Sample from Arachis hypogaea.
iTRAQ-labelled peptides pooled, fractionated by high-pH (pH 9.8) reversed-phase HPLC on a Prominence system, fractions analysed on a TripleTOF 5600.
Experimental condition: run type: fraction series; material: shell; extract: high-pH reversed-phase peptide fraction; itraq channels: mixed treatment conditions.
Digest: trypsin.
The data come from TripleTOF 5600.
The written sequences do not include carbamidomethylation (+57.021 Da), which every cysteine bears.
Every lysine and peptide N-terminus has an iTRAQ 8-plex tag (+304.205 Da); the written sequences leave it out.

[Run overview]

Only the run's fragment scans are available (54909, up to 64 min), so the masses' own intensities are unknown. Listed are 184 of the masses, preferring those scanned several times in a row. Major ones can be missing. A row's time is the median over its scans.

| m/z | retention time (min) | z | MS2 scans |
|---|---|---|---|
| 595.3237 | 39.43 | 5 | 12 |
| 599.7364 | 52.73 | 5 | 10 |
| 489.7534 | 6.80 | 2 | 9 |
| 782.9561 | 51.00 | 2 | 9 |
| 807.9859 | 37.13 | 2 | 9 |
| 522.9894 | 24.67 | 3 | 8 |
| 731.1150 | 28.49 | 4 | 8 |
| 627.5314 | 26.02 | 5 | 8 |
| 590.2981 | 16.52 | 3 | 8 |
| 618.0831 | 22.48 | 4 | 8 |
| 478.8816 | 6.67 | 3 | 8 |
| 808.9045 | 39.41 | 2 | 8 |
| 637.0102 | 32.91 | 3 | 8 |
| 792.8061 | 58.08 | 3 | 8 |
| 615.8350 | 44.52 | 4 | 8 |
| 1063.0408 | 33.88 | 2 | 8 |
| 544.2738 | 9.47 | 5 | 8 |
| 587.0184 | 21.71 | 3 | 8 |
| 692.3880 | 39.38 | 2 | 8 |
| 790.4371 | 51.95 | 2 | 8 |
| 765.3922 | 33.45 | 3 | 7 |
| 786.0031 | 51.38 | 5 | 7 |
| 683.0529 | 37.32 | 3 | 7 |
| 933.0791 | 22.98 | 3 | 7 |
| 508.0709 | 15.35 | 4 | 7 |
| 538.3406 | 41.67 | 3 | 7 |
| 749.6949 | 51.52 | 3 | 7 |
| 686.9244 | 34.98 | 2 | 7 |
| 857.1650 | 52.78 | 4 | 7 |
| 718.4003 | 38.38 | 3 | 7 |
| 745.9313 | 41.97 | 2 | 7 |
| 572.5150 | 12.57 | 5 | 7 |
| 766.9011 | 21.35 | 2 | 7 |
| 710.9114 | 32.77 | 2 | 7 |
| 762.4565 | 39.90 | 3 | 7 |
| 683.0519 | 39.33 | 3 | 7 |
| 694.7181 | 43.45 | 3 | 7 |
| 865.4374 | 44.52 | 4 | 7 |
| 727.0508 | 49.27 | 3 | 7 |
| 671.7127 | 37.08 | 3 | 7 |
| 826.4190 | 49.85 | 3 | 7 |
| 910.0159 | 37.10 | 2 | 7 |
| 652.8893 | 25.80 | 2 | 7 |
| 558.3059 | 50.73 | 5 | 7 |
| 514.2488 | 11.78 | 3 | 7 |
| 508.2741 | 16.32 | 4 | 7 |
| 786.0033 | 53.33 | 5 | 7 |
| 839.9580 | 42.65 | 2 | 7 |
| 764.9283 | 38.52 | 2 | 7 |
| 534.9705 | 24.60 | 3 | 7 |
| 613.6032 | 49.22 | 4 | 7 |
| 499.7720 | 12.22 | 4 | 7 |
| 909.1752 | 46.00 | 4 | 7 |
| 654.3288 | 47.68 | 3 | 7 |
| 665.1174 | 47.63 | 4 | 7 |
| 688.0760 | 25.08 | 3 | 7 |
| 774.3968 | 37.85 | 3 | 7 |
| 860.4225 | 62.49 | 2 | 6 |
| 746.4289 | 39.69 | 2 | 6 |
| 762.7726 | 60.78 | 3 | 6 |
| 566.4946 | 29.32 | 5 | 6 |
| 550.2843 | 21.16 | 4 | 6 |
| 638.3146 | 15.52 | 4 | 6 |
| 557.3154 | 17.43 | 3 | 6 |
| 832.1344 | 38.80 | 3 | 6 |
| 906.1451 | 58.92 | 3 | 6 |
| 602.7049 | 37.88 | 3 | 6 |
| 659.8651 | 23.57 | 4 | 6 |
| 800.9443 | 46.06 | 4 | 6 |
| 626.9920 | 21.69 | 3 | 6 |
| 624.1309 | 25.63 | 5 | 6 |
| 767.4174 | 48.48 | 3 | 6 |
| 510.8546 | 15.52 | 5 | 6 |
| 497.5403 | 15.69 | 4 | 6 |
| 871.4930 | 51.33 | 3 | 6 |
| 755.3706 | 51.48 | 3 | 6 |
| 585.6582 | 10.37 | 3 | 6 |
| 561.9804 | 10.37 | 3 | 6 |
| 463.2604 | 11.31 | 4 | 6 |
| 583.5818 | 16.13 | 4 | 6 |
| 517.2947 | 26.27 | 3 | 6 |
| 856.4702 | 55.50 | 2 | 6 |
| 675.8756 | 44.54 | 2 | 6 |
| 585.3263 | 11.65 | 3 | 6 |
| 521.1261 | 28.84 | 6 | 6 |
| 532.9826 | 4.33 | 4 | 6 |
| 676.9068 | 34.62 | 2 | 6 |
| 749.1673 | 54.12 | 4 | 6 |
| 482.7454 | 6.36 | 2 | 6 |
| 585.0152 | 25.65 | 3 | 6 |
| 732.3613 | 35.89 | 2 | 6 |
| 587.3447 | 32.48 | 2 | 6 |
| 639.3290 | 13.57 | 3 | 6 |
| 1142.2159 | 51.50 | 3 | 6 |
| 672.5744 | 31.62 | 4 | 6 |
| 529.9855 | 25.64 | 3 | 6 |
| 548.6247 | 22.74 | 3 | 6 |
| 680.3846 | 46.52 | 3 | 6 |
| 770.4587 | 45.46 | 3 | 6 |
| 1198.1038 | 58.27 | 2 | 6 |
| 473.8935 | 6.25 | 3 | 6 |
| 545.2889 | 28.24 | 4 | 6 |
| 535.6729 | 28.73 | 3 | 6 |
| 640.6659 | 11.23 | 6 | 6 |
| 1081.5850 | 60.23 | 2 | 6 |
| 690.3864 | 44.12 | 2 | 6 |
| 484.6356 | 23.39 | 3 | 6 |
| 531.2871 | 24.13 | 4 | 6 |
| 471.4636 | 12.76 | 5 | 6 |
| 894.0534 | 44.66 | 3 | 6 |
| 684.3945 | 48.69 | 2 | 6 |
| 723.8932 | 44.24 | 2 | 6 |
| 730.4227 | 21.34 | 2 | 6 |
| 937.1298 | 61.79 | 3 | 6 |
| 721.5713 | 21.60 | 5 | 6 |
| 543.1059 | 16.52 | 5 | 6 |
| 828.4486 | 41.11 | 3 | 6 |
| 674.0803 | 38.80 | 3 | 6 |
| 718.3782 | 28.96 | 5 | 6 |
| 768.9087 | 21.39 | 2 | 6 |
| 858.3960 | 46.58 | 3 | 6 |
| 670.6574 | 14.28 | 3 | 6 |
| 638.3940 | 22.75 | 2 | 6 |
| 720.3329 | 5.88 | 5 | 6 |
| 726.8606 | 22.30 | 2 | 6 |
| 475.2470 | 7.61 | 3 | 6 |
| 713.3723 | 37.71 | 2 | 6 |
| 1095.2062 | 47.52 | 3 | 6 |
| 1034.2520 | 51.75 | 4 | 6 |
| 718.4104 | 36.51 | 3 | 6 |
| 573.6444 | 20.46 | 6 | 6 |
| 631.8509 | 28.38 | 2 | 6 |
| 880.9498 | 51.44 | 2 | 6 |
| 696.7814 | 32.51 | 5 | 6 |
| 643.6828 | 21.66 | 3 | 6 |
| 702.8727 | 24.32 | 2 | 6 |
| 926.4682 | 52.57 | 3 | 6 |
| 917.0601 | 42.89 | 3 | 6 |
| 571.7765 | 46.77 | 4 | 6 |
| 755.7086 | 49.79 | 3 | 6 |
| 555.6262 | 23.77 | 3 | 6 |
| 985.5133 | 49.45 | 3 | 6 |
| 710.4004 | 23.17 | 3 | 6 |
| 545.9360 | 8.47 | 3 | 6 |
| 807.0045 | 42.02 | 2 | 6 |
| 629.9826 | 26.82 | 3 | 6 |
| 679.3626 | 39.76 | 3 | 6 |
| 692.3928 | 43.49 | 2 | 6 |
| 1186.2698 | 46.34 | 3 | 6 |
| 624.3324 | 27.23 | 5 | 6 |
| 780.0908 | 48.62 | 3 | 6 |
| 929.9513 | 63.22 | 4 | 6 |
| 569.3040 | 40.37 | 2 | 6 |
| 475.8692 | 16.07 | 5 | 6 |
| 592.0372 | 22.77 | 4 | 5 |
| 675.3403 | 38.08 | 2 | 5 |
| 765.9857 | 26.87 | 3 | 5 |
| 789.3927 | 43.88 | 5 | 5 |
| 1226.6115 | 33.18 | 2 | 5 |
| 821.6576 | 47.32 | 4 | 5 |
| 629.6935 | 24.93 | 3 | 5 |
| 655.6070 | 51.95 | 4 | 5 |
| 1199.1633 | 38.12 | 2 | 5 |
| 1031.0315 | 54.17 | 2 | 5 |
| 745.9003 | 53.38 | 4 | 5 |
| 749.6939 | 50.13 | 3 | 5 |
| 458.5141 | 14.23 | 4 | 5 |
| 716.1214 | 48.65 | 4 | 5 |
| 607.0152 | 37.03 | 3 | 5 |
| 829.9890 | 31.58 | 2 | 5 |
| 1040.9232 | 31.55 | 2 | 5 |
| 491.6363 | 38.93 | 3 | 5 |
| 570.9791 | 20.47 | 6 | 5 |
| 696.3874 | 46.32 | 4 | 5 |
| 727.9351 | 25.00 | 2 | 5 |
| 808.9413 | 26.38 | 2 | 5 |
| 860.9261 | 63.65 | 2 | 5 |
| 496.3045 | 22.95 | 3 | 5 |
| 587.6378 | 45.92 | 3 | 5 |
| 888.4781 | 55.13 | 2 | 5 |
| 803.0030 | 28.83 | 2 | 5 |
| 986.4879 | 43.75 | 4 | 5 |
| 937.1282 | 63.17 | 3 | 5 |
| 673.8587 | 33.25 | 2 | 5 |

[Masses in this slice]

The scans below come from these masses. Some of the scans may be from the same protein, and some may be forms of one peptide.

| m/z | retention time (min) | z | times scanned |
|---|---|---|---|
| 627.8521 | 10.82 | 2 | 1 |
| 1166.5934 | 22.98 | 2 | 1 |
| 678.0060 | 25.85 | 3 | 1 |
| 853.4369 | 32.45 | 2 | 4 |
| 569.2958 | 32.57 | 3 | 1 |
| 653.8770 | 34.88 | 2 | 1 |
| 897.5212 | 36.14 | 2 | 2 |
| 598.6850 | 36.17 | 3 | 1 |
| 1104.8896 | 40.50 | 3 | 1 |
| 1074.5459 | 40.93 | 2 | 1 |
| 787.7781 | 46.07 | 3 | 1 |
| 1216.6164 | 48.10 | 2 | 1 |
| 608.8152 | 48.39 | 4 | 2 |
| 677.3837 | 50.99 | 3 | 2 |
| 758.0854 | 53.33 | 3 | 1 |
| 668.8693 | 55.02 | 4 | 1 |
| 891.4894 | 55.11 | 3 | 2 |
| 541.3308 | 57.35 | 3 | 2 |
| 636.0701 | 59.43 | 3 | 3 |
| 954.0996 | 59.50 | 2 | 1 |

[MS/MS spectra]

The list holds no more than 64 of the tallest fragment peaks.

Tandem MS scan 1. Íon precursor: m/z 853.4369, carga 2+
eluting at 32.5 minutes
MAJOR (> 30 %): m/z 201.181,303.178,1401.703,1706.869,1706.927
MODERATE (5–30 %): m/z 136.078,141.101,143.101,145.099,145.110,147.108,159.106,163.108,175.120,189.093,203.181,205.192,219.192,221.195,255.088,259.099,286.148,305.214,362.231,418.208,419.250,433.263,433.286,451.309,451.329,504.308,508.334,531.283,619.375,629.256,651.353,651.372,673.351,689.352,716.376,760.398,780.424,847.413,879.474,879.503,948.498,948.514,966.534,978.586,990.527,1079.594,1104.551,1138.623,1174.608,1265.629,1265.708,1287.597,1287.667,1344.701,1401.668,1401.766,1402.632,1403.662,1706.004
Best hit: GGPAEMVASALDQR
ID confidence: secure
Protein: SEC1 family transport protein SLY1 (Ahy_B03g062164, A0A444ZT86)
Peak identities:
y(1) 175.120
y(2)-NH3 286.148
y(2) 303.178
b(1) 362.231
y(3) 418.208
b(2) 419.250
y(4) 531.283
y(6) 689.352
b(5) 716.376
y(7) 760.398
b(6) 847.413
b(9) 1104.551

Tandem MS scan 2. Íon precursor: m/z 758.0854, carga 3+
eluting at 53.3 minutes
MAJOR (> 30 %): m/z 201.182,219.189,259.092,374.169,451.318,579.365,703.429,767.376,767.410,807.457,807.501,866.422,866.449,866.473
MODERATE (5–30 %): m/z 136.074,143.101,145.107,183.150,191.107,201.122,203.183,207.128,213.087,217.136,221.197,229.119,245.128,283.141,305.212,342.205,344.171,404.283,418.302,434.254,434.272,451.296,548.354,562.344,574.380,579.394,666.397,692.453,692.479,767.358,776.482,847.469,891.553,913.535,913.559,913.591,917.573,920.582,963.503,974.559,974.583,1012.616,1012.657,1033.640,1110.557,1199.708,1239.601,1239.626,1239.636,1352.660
Best hit: EAFDVPFELIDLQK
ID confidence: secure
Protein: Protein kinase domain-containing protein (Ahy_B06g083725, A0A444YQJ8)
Peak identities:
whole tag 305.212
internal PFE 374.169
b(1) 434.254
y(1) 451.318
y(2)-NH3 562.344
y(2) 579.365
y(3) 692.453
b(4) 767.376
y(4) 807.501
b(5) 866.449
y(5) 920.582
b(6) 963.503
y(6) 1033.640
b(7) 1110.557
b(8) 1239.626
Probable co-eluting peptide: LGVEPLVFELDEMGPQGPQLQK [z=4] - b(3) 574.380, b(4) 703.429, b(6) 913.559, y(6) 974.583

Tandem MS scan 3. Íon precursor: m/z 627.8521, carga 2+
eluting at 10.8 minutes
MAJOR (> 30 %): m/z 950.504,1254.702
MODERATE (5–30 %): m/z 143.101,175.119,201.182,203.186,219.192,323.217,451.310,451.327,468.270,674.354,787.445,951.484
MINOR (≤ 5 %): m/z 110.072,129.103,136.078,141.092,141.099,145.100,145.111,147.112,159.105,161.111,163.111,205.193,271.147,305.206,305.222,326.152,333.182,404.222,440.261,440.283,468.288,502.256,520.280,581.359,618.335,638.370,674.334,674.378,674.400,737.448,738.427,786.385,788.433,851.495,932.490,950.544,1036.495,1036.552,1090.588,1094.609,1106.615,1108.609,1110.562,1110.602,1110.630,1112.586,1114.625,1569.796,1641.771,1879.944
Best hit: YLGVNASAR
ID confidence: secure
Protein: cysteine desulfurase (Ahy_A02g009109, A0A445EFU9)
Peak identities:
immonium Y 136.078
y(1) 175.119
y(3) 333.182
y(4) 404.222
a(1) 440.283
b(1) 468.270
b(2) 581.359
b(3) 638.370
y(7) 674.354
b(4) 737.448
y(8) 787.445
b(5) 851.495
precursor 1254.702

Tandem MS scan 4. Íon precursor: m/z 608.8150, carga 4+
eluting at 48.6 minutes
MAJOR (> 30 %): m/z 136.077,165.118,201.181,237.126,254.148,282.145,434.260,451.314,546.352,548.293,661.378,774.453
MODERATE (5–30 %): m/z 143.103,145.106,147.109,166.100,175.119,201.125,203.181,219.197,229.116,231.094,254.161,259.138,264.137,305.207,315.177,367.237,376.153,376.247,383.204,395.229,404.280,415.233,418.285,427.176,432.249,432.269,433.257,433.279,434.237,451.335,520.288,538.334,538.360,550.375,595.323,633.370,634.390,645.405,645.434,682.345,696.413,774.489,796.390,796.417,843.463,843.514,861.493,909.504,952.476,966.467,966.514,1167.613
Best hit: ENLLYTEVAEGINSYGVTR
ID confidence: secure
Protein: Semialdehyde dehydrogenase NAD-binding domain-containing protein (Ahy_A10g049498, A0A445B796)
Peak identities:
immonium Y 136.077
y(1) 175.119
y(2)-NH3 259.138
y(4)-NH3 415.233
y(4) 432.249
b(1) 434.260
b(2) 548.293
y(5) 595.323
b(3) 661.378
y(6) 682.345
b(4) 774.453
y(7) 796.390
y(9) 966.514
b(7) 1167.613

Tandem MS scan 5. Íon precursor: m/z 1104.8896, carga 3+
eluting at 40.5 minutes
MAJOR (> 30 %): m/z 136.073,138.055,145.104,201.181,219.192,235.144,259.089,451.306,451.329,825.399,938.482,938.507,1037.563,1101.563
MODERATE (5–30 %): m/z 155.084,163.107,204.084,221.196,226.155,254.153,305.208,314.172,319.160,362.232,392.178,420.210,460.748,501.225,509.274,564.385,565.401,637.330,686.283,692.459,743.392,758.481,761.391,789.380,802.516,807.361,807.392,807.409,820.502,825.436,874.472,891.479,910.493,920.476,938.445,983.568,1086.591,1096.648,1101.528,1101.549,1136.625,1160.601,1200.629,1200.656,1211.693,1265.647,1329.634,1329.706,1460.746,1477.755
Best hit: GM(+15.99)QSTIYVEMAPGVSTEDLYQQLK
ID confidence: secure
Protein: Semialdehyde dehydrogenase NAD-binding domain-containing protein (Ahy_A10g049498, A0A445B796)
Peak identities:
immonium Y 136.073
b(1) 362.232
internal YVE 392.178
b(2) 509.274
b(3) 637.330
y(3) 692.459
b(5)-H2O 807.392
b(5) 825.399
y(13) 2+ 891.479
a(6) 910.493
b(6)-H2O 920.476
b(6) 938.482
y(5) 983.568
y(6) 1096.648
b(7) 1101.549
b(8)-CH4SO 1136.625
b(8) 1200.629
y(7) 1211.693
y(21)-H2O 2+ 1329.706

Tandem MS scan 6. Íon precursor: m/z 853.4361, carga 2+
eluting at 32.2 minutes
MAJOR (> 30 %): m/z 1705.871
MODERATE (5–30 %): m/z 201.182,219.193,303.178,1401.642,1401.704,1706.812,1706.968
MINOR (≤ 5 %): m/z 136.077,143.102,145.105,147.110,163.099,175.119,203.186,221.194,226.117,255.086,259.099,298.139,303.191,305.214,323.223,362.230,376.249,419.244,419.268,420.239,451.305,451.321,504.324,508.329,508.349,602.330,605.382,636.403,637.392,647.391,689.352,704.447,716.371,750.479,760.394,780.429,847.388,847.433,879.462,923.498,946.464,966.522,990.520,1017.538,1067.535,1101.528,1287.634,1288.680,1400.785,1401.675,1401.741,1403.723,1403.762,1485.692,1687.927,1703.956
The same precursor as scan 1 and at about the same time. The peaks in common include that scan's b(1), y(1), y(2), y(6) and y(7).
Best hit: GGPAEMVASALDQR
ID confidence: secure
Protein: SEC1 family transport protein SLY1 (Ahy_B03g062164, A0A444ZT86)
Peak identities:
y(1) 175.119
y(2) 303.178
whole tag 305.214
b(1) 362.230
y(5) 602.330
y(6) 689.352
y(7) 760.394
b(6) 847.433
y(9) 990.520
b(8) 1017.538
y(10)-H2O 1101.528
y(12) 1287.634
b(11) 1288.680
b(12) 1403.723

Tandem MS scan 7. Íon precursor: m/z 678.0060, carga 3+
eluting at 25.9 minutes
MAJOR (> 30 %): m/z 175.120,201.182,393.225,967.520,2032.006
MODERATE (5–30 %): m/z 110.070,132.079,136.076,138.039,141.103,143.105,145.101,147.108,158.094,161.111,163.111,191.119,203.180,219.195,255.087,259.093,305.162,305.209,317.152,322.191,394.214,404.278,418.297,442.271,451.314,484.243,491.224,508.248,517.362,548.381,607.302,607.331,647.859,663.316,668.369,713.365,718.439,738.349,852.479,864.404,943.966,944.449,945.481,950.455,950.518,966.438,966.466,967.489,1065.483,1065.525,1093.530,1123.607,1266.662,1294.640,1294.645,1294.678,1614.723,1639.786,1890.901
Best hit: LYRDDVGGNMVDAFR
ID confidence: secure
Protein: MHD domain-containing protein (Ahy_A01g003191, A0A445ESM4)
Peak identities:
immonium Y 136.076
y(1)-NH3 158.094
y(1) 175.120
y(2)-NH3 305.162
y(2) 322.191
y(3) 393.225
b(1) 418.297
y(4)-NH3 491.224
y(4) 508.248
y(5) 607.331
b(10) 2+ 713.365
y(6) 738.349
b(4) 852.479
y(9) 966.438
b(5) 967.520
y(10) 1065.525
b(7) 1123.607
b(9) 1294.678
y(14) 1614.723
b(12) 1639.786

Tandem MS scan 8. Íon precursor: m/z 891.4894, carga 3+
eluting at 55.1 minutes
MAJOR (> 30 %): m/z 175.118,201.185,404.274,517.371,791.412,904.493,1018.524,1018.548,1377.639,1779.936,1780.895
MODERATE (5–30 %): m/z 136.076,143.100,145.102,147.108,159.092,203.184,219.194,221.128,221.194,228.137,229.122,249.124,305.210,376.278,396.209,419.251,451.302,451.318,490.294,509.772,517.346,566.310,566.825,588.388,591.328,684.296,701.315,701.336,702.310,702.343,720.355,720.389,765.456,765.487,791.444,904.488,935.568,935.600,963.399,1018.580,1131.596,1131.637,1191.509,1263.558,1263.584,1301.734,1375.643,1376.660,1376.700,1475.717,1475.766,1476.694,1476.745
Best hit: NATEAINLVAYSWGLSNLK
ID confidence: secure
Protein: cysteine desulfurase (Ahy_A02g009109, A0A445EFU9)
Peak identities:
immonium Y 136.076
immonium W 159.092
whole tag 305.210
b(1) 419.251
y(1) 451.318
b(2) 490.294
b(4) 720.389
y(4) 765.487
b(5) 791.412
b(6) 904.493
y(6) 935.568
b(7) 1018.548
b(8) 1131.637
b(10) 1301.734

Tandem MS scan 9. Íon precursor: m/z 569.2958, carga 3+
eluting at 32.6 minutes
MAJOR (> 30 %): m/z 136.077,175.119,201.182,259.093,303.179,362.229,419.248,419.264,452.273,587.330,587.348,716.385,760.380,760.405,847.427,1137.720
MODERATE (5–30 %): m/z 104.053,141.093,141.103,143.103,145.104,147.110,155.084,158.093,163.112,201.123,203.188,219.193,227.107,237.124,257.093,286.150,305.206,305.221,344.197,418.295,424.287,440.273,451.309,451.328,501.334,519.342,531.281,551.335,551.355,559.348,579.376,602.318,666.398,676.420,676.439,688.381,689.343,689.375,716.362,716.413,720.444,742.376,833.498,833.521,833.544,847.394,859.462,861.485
Same neutral mass as scan 1, in a different charge state and at about the same time. Recurring here: scan 1's b(1), b(2), b(5), b(6), y(1), y(2), y(4) and y(7).
Best hit: GGPAEMVASALDQR
ID confidence: secure
Protein: SEC1 family transport protein SLY1 (Ahy_B03g062164, A0A444ZT86)
Peak identities:
immonium M 104.053
y(1)-NH3 158.093
y(1) 175.119
y(2)-NH3 286.150
y(2) 303.179
b(1) 362.229
b(2) 419.248
y(4) 531.281
a(4) 559.348
b(4) 587.348
y(5) 602.318
b(5) 716.385
y(7)-H2O 742.376
y(7) 760.405
b(6) 847.427
y(8) 859.462

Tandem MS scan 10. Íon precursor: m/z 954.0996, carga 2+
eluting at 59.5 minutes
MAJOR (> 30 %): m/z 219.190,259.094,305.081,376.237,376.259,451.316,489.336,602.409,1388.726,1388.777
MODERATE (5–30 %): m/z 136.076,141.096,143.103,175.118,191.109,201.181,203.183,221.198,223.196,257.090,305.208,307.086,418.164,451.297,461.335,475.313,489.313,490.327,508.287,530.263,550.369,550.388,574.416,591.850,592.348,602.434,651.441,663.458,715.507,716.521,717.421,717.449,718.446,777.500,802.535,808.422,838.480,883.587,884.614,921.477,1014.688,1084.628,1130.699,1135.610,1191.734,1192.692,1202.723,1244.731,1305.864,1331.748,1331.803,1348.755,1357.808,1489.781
Best hit: unidentified

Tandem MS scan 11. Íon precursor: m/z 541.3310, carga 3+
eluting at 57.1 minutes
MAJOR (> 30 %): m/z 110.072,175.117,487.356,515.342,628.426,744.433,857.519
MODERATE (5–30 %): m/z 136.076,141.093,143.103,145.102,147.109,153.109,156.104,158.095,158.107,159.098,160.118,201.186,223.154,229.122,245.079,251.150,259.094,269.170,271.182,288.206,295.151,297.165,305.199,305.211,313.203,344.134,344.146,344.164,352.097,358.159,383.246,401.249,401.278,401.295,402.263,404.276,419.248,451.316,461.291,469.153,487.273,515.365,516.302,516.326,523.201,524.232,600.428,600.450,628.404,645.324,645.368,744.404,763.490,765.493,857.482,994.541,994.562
Best hit: PLLHIVEDILR
ID confidence: secure
Protein: Protein SIEVE ELEMENT OCCLUSION B (Ahy_B06g084955, A0A444YT49)
Peak identities:
immonium H 110.072
y(1)-NH3 158.095
y(1) 175.117
internal LH-CO 223.154
internal LH 251.150
y(2)-NH3 271.182
y(2) 288.206
whole tag 305.211
internal VED 344.146
internal EDI 358.159
b(4) 2+ 383.246
y(3) 401.295
b(1) 402.263
a(2) 487.356
b(2) 515.342
a(3) 600.428
b(3) 628.426
y(5) 645.368
y(6) 744.433
b(4) 765.493
y(7) 857.519
y(8) 994.562

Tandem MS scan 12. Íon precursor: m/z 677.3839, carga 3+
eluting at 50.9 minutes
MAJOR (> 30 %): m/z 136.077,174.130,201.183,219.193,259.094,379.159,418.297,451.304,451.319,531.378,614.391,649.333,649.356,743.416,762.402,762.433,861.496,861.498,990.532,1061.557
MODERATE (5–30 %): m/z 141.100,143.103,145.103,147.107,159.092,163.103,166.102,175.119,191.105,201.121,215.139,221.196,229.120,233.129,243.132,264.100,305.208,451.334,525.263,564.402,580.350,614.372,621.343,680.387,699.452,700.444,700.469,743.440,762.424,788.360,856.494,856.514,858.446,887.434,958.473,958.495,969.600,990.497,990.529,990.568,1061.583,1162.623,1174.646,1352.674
Best hit: GSAELVEAILEYK
ID confidence: secure
Protein: RING-type E3 ubiquitin transferase (Ahy_A10g047014, A0A445B1C0)
Peak identities:
immonium Y 136.077
y(1) 451.319
y(2) 614.372
b(4) 649.356
y(3) 743.416
b(5) 762.433
y(4) 856.514
b(6) 861.498
y(5) 969.600
b(7) 990.532
b(8) 1061.583
b(9) 1174.646

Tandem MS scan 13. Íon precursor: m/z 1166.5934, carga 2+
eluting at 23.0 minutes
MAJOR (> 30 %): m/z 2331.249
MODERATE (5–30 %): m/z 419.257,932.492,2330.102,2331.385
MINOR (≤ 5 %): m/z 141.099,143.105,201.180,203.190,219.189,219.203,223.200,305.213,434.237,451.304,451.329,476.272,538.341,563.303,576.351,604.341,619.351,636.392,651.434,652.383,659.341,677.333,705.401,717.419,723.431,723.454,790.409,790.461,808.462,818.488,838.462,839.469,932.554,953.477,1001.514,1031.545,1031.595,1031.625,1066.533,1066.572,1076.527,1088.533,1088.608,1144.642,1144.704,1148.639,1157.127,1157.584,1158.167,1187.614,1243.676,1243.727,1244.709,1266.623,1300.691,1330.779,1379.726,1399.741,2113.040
Best hit: EENLYLTVEEGDQGK
ID confidence: probable
Protein: Peptidase S9 prolyl oligopeptidase catalytic domain-containing protein (Ahy_B10g104975, A0A444X6U6)
Peak identities:
whole tag 305.213
b(2) 563.303
y(3) 636.392
b(3)-H2O 659.341
b(3) 677.333
b(4) 790.409
y(5) 808.462
b(5) 953.477
y(7) 1066.533
b(6) 1066.572
precursor-H2O 2+ 1157.584
y(9) 1266.623
y(10) 1379.726
Probable co-eluting peptide: NGQTLNVLVSYDANSK [z=2] - b(2) 476.272, y(6) 1001.514, y(8) 1187.614, b(9) 1243.727, y(9) 1300.691

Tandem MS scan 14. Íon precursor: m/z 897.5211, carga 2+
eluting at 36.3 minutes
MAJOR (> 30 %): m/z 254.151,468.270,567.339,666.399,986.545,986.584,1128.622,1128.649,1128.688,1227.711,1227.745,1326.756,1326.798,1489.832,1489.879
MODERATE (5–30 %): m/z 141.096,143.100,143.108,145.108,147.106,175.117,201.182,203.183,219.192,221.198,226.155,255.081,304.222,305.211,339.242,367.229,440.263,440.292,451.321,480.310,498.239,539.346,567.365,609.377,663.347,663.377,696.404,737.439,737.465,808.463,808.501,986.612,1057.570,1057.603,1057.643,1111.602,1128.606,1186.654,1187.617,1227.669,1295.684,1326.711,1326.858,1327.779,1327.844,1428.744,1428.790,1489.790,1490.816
Best hit: YVVAAPIIGVQGFR
ID confidence: secure
Protein: Peptidase S9 prolyl oligopeptidase catalytic domain-containing protein (Ahy_B10g104975, A0A444X6U6)
Peak identities:
y(1) 175.117
whole tag 305.211
b(1) 468.270
internal PIIGV 480.310
a(2) 539.346
b(2) 567.339
y(6) 663.347
b(3) 666.399
b(4) 737.439
b(5) 808.463
y(9) 986.584
y(10) 1057.603
y(11)-NH3 1111.602
y(11) 1128.649
y(12) 1227.711
y(13) 1326.798

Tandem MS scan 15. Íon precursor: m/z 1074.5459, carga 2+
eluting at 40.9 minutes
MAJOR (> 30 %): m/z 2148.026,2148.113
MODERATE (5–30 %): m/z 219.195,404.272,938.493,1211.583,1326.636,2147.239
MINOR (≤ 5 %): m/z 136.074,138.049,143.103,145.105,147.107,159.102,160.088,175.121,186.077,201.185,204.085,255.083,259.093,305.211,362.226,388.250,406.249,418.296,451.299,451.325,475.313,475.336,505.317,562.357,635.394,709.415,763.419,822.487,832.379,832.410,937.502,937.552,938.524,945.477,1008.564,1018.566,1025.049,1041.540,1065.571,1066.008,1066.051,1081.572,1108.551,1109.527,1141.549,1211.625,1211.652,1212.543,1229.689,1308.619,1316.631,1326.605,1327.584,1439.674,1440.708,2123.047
Best hit: VASFIN(+0.98)ASDSSEIVFTR
ID confidence: probable
Protein: cysteine desulfurase (Ahy_A02g009109, A0A445EFU9)
Peak identities:
y(1) 175.121
whole tag 305.211
b(2) 475.313
b(3) 562.357
y(5) 635.394
b(4) 709.415
b(5) 822.487
y(8) 938.493
b(7) 1008.564
precursor-H2O 2+ 1065.571
precursor-NH3 2+ 1066.051
y(11) 1211.583
y(12)-H2O 1308.619
y(12) 1326.605
y(13) 1439.674
precursor 2148.113

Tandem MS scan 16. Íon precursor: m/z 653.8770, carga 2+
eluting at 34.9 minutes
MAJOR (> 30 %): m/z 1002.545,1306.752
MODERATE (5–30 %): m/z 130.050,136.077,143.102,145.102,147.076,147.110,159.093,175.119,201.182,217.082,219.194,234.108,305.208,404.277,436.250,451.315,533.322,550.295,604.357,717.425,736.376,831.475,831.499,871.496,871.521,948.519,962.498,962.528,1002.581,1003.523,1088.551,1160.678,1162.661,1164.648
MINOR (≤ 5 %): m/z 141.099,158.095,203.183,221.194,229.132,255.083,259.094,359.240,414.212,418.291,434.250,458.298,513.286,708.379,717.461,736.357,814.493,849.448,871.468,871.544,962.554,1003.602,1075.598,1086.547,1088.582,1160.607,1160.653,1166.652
Best hit: MGGWIVLAR
ID confidence: probable
Protein: Protein SIEVE ELEMENT OCCLUSION B (Ahy_B06g084955, A0A444YT49)
Peak identities:
y(1)-NH3 158.095
immonium W 159.093
y(1) 175.119
y(2)-NH3 229.132
y(3) 359.240
b(1) 436.250
b(3) 550.295
a(4) 708.379
b(4) 736.376
y(7) 814.493
b(5) 849.448
y(8) 871.521
b(6) 948.519
precursor 1306.752

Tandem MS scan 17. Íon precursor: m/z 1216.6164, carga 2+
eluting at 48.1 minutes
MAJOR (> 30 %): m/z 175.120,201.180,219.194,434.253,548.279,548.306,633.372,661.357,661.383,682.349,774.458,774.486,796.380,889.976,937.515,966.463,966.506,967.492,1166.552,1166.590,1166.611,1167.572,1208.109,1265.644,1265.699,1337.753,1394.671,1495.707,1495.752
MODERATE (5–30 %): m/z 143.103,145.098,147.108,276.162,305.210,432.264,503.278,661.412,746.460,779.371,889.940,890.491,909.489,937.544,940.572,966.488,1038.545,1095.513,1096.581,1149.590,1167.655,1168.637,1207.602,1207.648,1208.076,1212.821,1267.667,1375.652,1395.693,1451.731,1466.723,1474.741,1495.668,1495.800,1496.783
The same neutral mass as scan 4, at another charge and at about the same time. Recurring here: scan 4's b(1), b(2), b(3), b(4), y(1), y(6), y(7) and y(9).
Best hit: ENLLYTEVAEGINSYGVTR
ID confidence: secure
Protein: Semialdehyde dehydrogenase NAD-binding domain-containing protein (Ahy_A10g049498, A0A445B796)
Peak identities:
y(1) 175.120
y(2) 276.162
y(4) 432.264
b(1) 434.253
y(10) 2+ 548.279
b(2) 548.306
b(3) 661.383
y(6) 682.349
b(4) 774.458
y(7)-NH3 779.371
y(7) 796.380
y(8) 909.489
b(5) 937.544
y(9) 966.506
b(7)-H2O 1149.590
y(11) 1166.590
precursor-H2O 2+ 1207.648
precursor-NH3 2+ 1208.109
y(12) 1265.644
y(13) 1394.671
y(14) 1495.752

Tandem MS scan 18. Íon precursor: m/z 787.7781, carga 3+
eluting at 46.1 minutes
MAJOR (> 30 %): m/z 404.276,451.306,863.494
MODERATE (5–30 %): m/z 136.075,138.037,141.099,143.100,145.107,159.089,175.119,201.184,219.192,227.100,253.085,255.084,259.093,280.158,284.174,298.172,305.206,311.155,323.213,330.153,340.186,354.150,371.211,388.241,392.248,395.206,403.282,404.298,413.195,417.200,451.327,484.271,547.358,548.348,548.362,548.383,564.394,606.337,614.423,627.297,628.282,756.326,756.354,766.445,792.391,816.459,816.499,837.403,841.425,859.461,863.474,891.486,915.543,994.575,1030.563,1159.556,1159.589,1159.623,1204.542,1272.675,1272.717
Best hit: VPISDVDEILLPSMPK
ID confidence: secure
Protein: Glycosyltransferase (Ahy_B04g073560, A0A444ZQR5)
Peak identities:
b(1) 404.276
y(2) 548.362
b(3) 614.423
internal PISDVD 627.297
y(4) 766.445
y(5) 863.494
b(6) 915.543
b(7) 1030.563
b(8) 1159.623
b(9) 1272.717

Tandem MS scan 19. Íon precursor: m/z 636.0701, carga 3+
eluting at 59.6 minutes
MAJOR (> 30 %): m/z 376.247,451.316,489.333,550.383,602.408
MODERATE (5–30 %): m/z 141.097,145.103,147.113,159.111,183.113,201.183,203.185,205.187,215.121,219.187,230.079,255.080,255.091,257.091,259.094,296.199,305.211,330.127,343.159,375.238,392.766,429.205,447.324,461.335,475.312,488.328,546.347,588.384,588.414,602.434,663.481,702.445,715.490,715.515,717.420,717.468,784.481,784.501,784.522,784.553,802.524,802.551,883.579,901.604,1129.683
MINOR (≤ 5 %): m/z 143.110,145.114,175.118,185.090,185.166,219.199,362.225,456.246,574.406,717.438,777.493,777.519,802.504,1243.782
Best hit: AIIISVIDNLVK
ID confidence: secure
Protein: Semialdehyde dehydrogenase NAD-binding domain-containing protein (Ahy_A10g049498, A0A445B796)
Peak identities:
whole tag 305.211
internal IDN 343.159
b(1) 376.247
y(1) 451.316
internal IDNL 456.246
a(2) 461.335
b(2) 489.333
y(2) 550.383
b(3) 602.408
y(3) 663.481
b(4) 715.490
y(4) 777.519
b(5)-H2O 784.522
b(5) 802.524
b(6)-H2O 883.579
b(6) 901.604

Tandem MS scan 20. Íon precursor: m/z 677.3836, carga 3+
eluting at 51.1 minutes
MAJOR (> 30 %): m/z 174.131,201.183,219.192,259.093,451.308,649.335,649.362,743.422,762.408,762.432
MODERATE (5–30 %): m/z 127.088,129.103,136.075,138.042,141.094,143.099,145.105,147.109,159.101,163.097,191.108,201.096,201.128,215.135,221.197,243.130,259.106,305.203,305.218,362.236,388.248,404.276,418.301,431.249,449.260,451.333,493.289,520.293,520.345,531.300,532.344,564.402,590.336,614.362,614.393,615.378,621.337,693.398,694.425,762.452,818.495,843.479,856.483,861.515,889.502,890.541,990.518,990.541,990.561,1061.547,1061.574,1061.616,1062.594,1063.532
Same precursor as scan 12 and at about the same time. Shared peaks include that scan's b(5), b(6), b(7), b(8) and y(3).
Best hit: GSAELVEAILEYK
ID confidence: secure
Protein: RING-type E3 ubiquitin transferase (Ahy_A10g047014, A0A445B1C0)
Peak identities:
immonium Y 136.075
b(1) 362.236
b(2)-H2O 431.249
b(2) 449.260
y(2) 614.393
b(4) 649.335
y(3) 743.422
b(5) 762.432
b(6)-H2O 843.479
b(6) 861.515
b(7) 990.541
b(8) 1061.574

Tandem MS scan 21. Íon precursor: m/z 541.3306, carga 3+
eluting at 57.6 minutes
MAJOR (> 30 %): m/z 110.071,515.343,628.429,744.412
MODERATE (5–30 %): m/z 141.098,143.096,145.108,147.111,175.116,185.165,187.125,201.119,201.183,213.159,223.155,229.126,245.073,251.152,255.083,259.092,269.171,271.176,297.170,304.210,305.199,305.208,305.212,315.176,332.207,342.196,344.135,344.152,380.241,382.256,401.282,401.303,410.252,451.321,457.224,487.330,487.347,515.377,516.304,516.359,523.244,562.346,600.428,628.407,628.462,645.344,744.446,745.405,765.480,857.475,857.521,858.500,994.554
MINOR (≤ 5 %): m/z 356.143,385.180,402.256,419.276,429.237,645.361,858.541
Same precursor as scan 11 and at about the same time. The peaks in common include that scan's b(1), b(2), b(3), b(4), y(1), y(5) and y(8).
Best hit: PLLHIVEDILR
ID confidence: secure
Protein: Protein SIEVE ELEMENT OCCLUSION B (Ahy_B06g084955, A0A444YT49)
Peak identities:
immonium H 110.071
y(1) 175.116
internal IV 213.159
internal ED 245.073
y(2)-NH3 271.176
whole tag 305.208
internal IVE 342.196
y(3) 401.282
b(1) 402.256
internal IVED 457.224
a(2) 487.347
b(2) 515.343
y(4) 516.304
a(3) 600.428
b(3) 628.429
y(5) 645.361
y(6) 744.412
b(4) 765.480
y(8) 994.554

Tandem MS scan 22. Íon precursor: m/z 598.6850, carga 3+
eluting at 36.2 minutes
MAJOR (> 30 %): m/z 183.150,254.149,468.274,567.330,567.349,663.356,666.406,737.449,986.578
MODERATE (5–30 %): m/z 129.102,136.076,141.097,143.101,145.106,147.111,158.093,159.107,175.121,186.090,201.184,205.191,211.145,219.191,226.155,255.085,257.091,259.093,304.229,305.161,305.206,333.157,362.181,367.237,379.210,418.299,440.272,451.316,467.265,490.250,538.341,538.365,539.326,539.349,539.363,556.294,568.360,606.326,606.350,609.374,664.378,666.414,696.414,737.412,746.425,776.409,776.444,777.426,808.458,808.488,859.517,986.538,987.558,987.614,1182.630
Same neutral mass as scan 14, at another charge and at about the same time. The peaks in common include scan 14's b(1), b(2), b(3), b(4), y(1), y(6) and y(9).
Best hit: YVVAAPIIGVQGFR
ID confidence: secure
Protein: Peptidase S9 prolyl oligopeptidase catalytic domain-containing protein (Ahy_B10g104975, A0A444X6U6)
Peak identities:
immonium Y 136.076
y(1)-NH3 158.093
y(1) 175.121
internal PI-CO 183.150
internal PI 211.145
y(2)-NH3 305.161
internal QGF 333.157
y(3)-NH3 362.181
y(3) 379.210
b(1) 468.274
y(4)-NH3 490.250
a(2) 539.349
b(2) 567.349
y(5) 606.326
y(6) 663.356
b(3) 666.414
b(4) 737.449
y(7) 776.444
b(5) 808.488
y(9) 986.578

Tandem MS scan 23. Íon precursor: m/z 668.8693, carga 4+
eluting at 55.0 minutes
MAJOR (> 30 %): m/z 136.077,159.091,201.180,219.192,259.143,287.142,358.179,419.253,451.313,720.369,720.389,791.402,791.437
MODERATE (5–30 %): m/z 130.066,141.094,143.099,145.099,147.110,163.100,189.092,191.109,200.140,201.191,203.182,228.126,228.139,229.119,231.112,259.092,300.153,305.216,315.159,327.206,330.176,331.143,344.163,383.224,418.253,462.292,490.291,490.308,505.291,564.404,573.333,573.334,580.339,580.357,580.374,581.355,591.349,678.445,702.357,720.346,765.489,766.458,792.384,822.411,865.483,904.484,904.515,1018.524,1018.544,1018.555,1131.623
Same neutral mass as scan 8, at another charge and at about the same time. Recurring here: that scan's b(1), b(2), b(4), b(7), b(8), y(1) and y(4).
Best hit: NATEAINLVAYSWGLSNLK
ID confidence: secure
Protein: cysteine desulfurase (Ahy_A02g009109, A0A445EFU9)
Peak identities:
immonium Y 136.077
immonium W 159.091
whole tag 305.216
internal SWG 331.143
b(1) 419.253
y(1) 451.313
a(2) 462.292
b(2) 490.291
y(2) 564.404
b(3)-H2O 573.333
b(3) 591.349
y(3) 678.445
b(4) 720.389
y(4) 765.489
b(6) 904.515
b(7) 1018.544
b(8) 1131.623

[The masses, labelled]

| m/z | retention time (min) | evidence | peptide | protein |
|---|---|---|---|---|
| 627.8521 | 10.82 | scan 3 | YLGVNASAR | cysteine desulfurase (A0A445EFU9) |
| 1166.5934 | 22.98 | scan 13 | EENLYLTVEEGDQGK | Peptidase S9 prolyl oligopeptidase catalytic domain-containing protein (A0A444X6U6) |
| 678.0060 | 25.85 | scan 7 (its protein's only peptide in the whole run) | LYRDDVGGNMVDAFR | MHD domain-containing protein (A0A445ESM4) (rests on one peptide) |
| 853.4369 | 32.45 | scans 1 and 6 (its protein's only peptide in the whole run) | GGPAEMVASALDQR | SEC1 family transport protein SLY1 (A0A444ZT86) (rests on one peptide) |
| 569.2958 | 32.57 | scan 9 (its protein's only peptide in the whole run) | GGPAEMVASALDQR | SEC1 family transport protein SLY1 (A0A444ZT86) (rests on one peptide) |
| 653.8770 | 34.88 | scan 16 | MGGWIVLAR | Protein SIEVE ELEMENT OCCLUSION B (A0A444YT49) |
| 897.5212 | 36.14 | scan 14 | YVVAAPIIGVQGFR | Peptidase S9 prolyl oligopeptidase catalytic domain-containing protein (A0A444X6U6) |
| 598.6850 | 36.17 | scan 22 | YVVAAPIIGVQGFR | Peptidase S9 prolyl oligopeptidase catalytic domain-containing protein (A0A444X6U6) |
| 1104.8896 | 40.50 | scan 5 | GM(+15.99)QSTIYVEMAPGVSTEDLYQQLK | Semialdehyde dehydrogenase NAD-binding domain-containing protein (A0A445B796) |
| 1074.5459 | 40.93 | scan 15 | VASFIN(+0.98)ASDSSEIVFTR | cysteine desulfurase (A0A445EFU9) |
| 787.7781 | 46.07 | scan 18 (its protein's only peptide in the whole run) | VPISDVDEILLPSMPK | Glycosyltransferase (A0A444ZQR5) (rests on one peptide) |
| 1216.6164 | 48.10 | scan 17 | ENLLYTEVAEGINSYGVTR | Semialdehyde dehydrogenase NAD-binding domain-containing protein (A0A445B796) |
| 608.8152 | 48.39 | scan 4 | ENLLYTEVAEGINSYGVTR | Semialdehyde dehydrogenase NAD-binding domain-containing protein (A0A445B796) |
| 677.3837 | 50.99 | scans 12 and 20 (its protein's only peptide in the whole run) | GSAELVEAILEYK | RING-type E3 ubiquitin transferase (A0A445B1C0) (rests on one peptide) |
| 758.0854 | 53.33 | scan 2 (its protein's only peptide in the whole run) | EAFDVPFELIDLQK | Protein kinase domain-containing protein (A0A444YQJ8) (rests on one peptide) |
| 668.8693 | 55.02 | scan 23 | NATEAINLVAYSWGLSNLK | cysteine desulfurase (A0A445EFU9) |
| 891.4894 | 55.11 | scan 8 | NATEAINLVAYSWGLSNLK | cysteine desulfurase (A0A445EFU9) |
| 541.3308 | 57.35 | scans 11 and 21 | PLLHIVEDILR | Protein SIEVE ELEMENT OCCLUSION B (A0A444YT49) |
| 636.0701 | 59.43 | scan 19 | AIIISVIDNLVK | Semialdehyde dehydrogenase NAD-binding domain-containing protein (A0A445B796) |
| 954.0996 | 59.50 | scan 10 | unknown | - |

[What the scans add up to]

- Scans 3, 8, 15 and 23: 3 peptides of cysteine desulfurase (Ahy_A02g009109, A0A445EFU9). These scans cover residues 196-231 and 496-504 of its 534 residues.
- Scans 4, 5, 17 and 19: 3 peptides of Semialdehyde dehydrogenase NAD-binding domain-containing protein (Ahy_A10g049498, A0A445B796). These scans cover residues 227-245, 306-329 and 371-382 of its 411 residues.
- Scans 11, 16 and 21: 2 peptides of Protein SIEVE ELEMENT OCCLUSION B (Ahy_B06g084955, A0A444YT49). These scans cover residues 50-60 and 623-631 of its 735 residues.
- Scans 13, 14 and 22: 2 peptides of Peptidase S9 prolyl oligopeptidase catalytic domain-containing protein (Ahy_B10g104975, A0A444X6U6). These scans cover residues 156-170 and 299-312 of its 458 residues.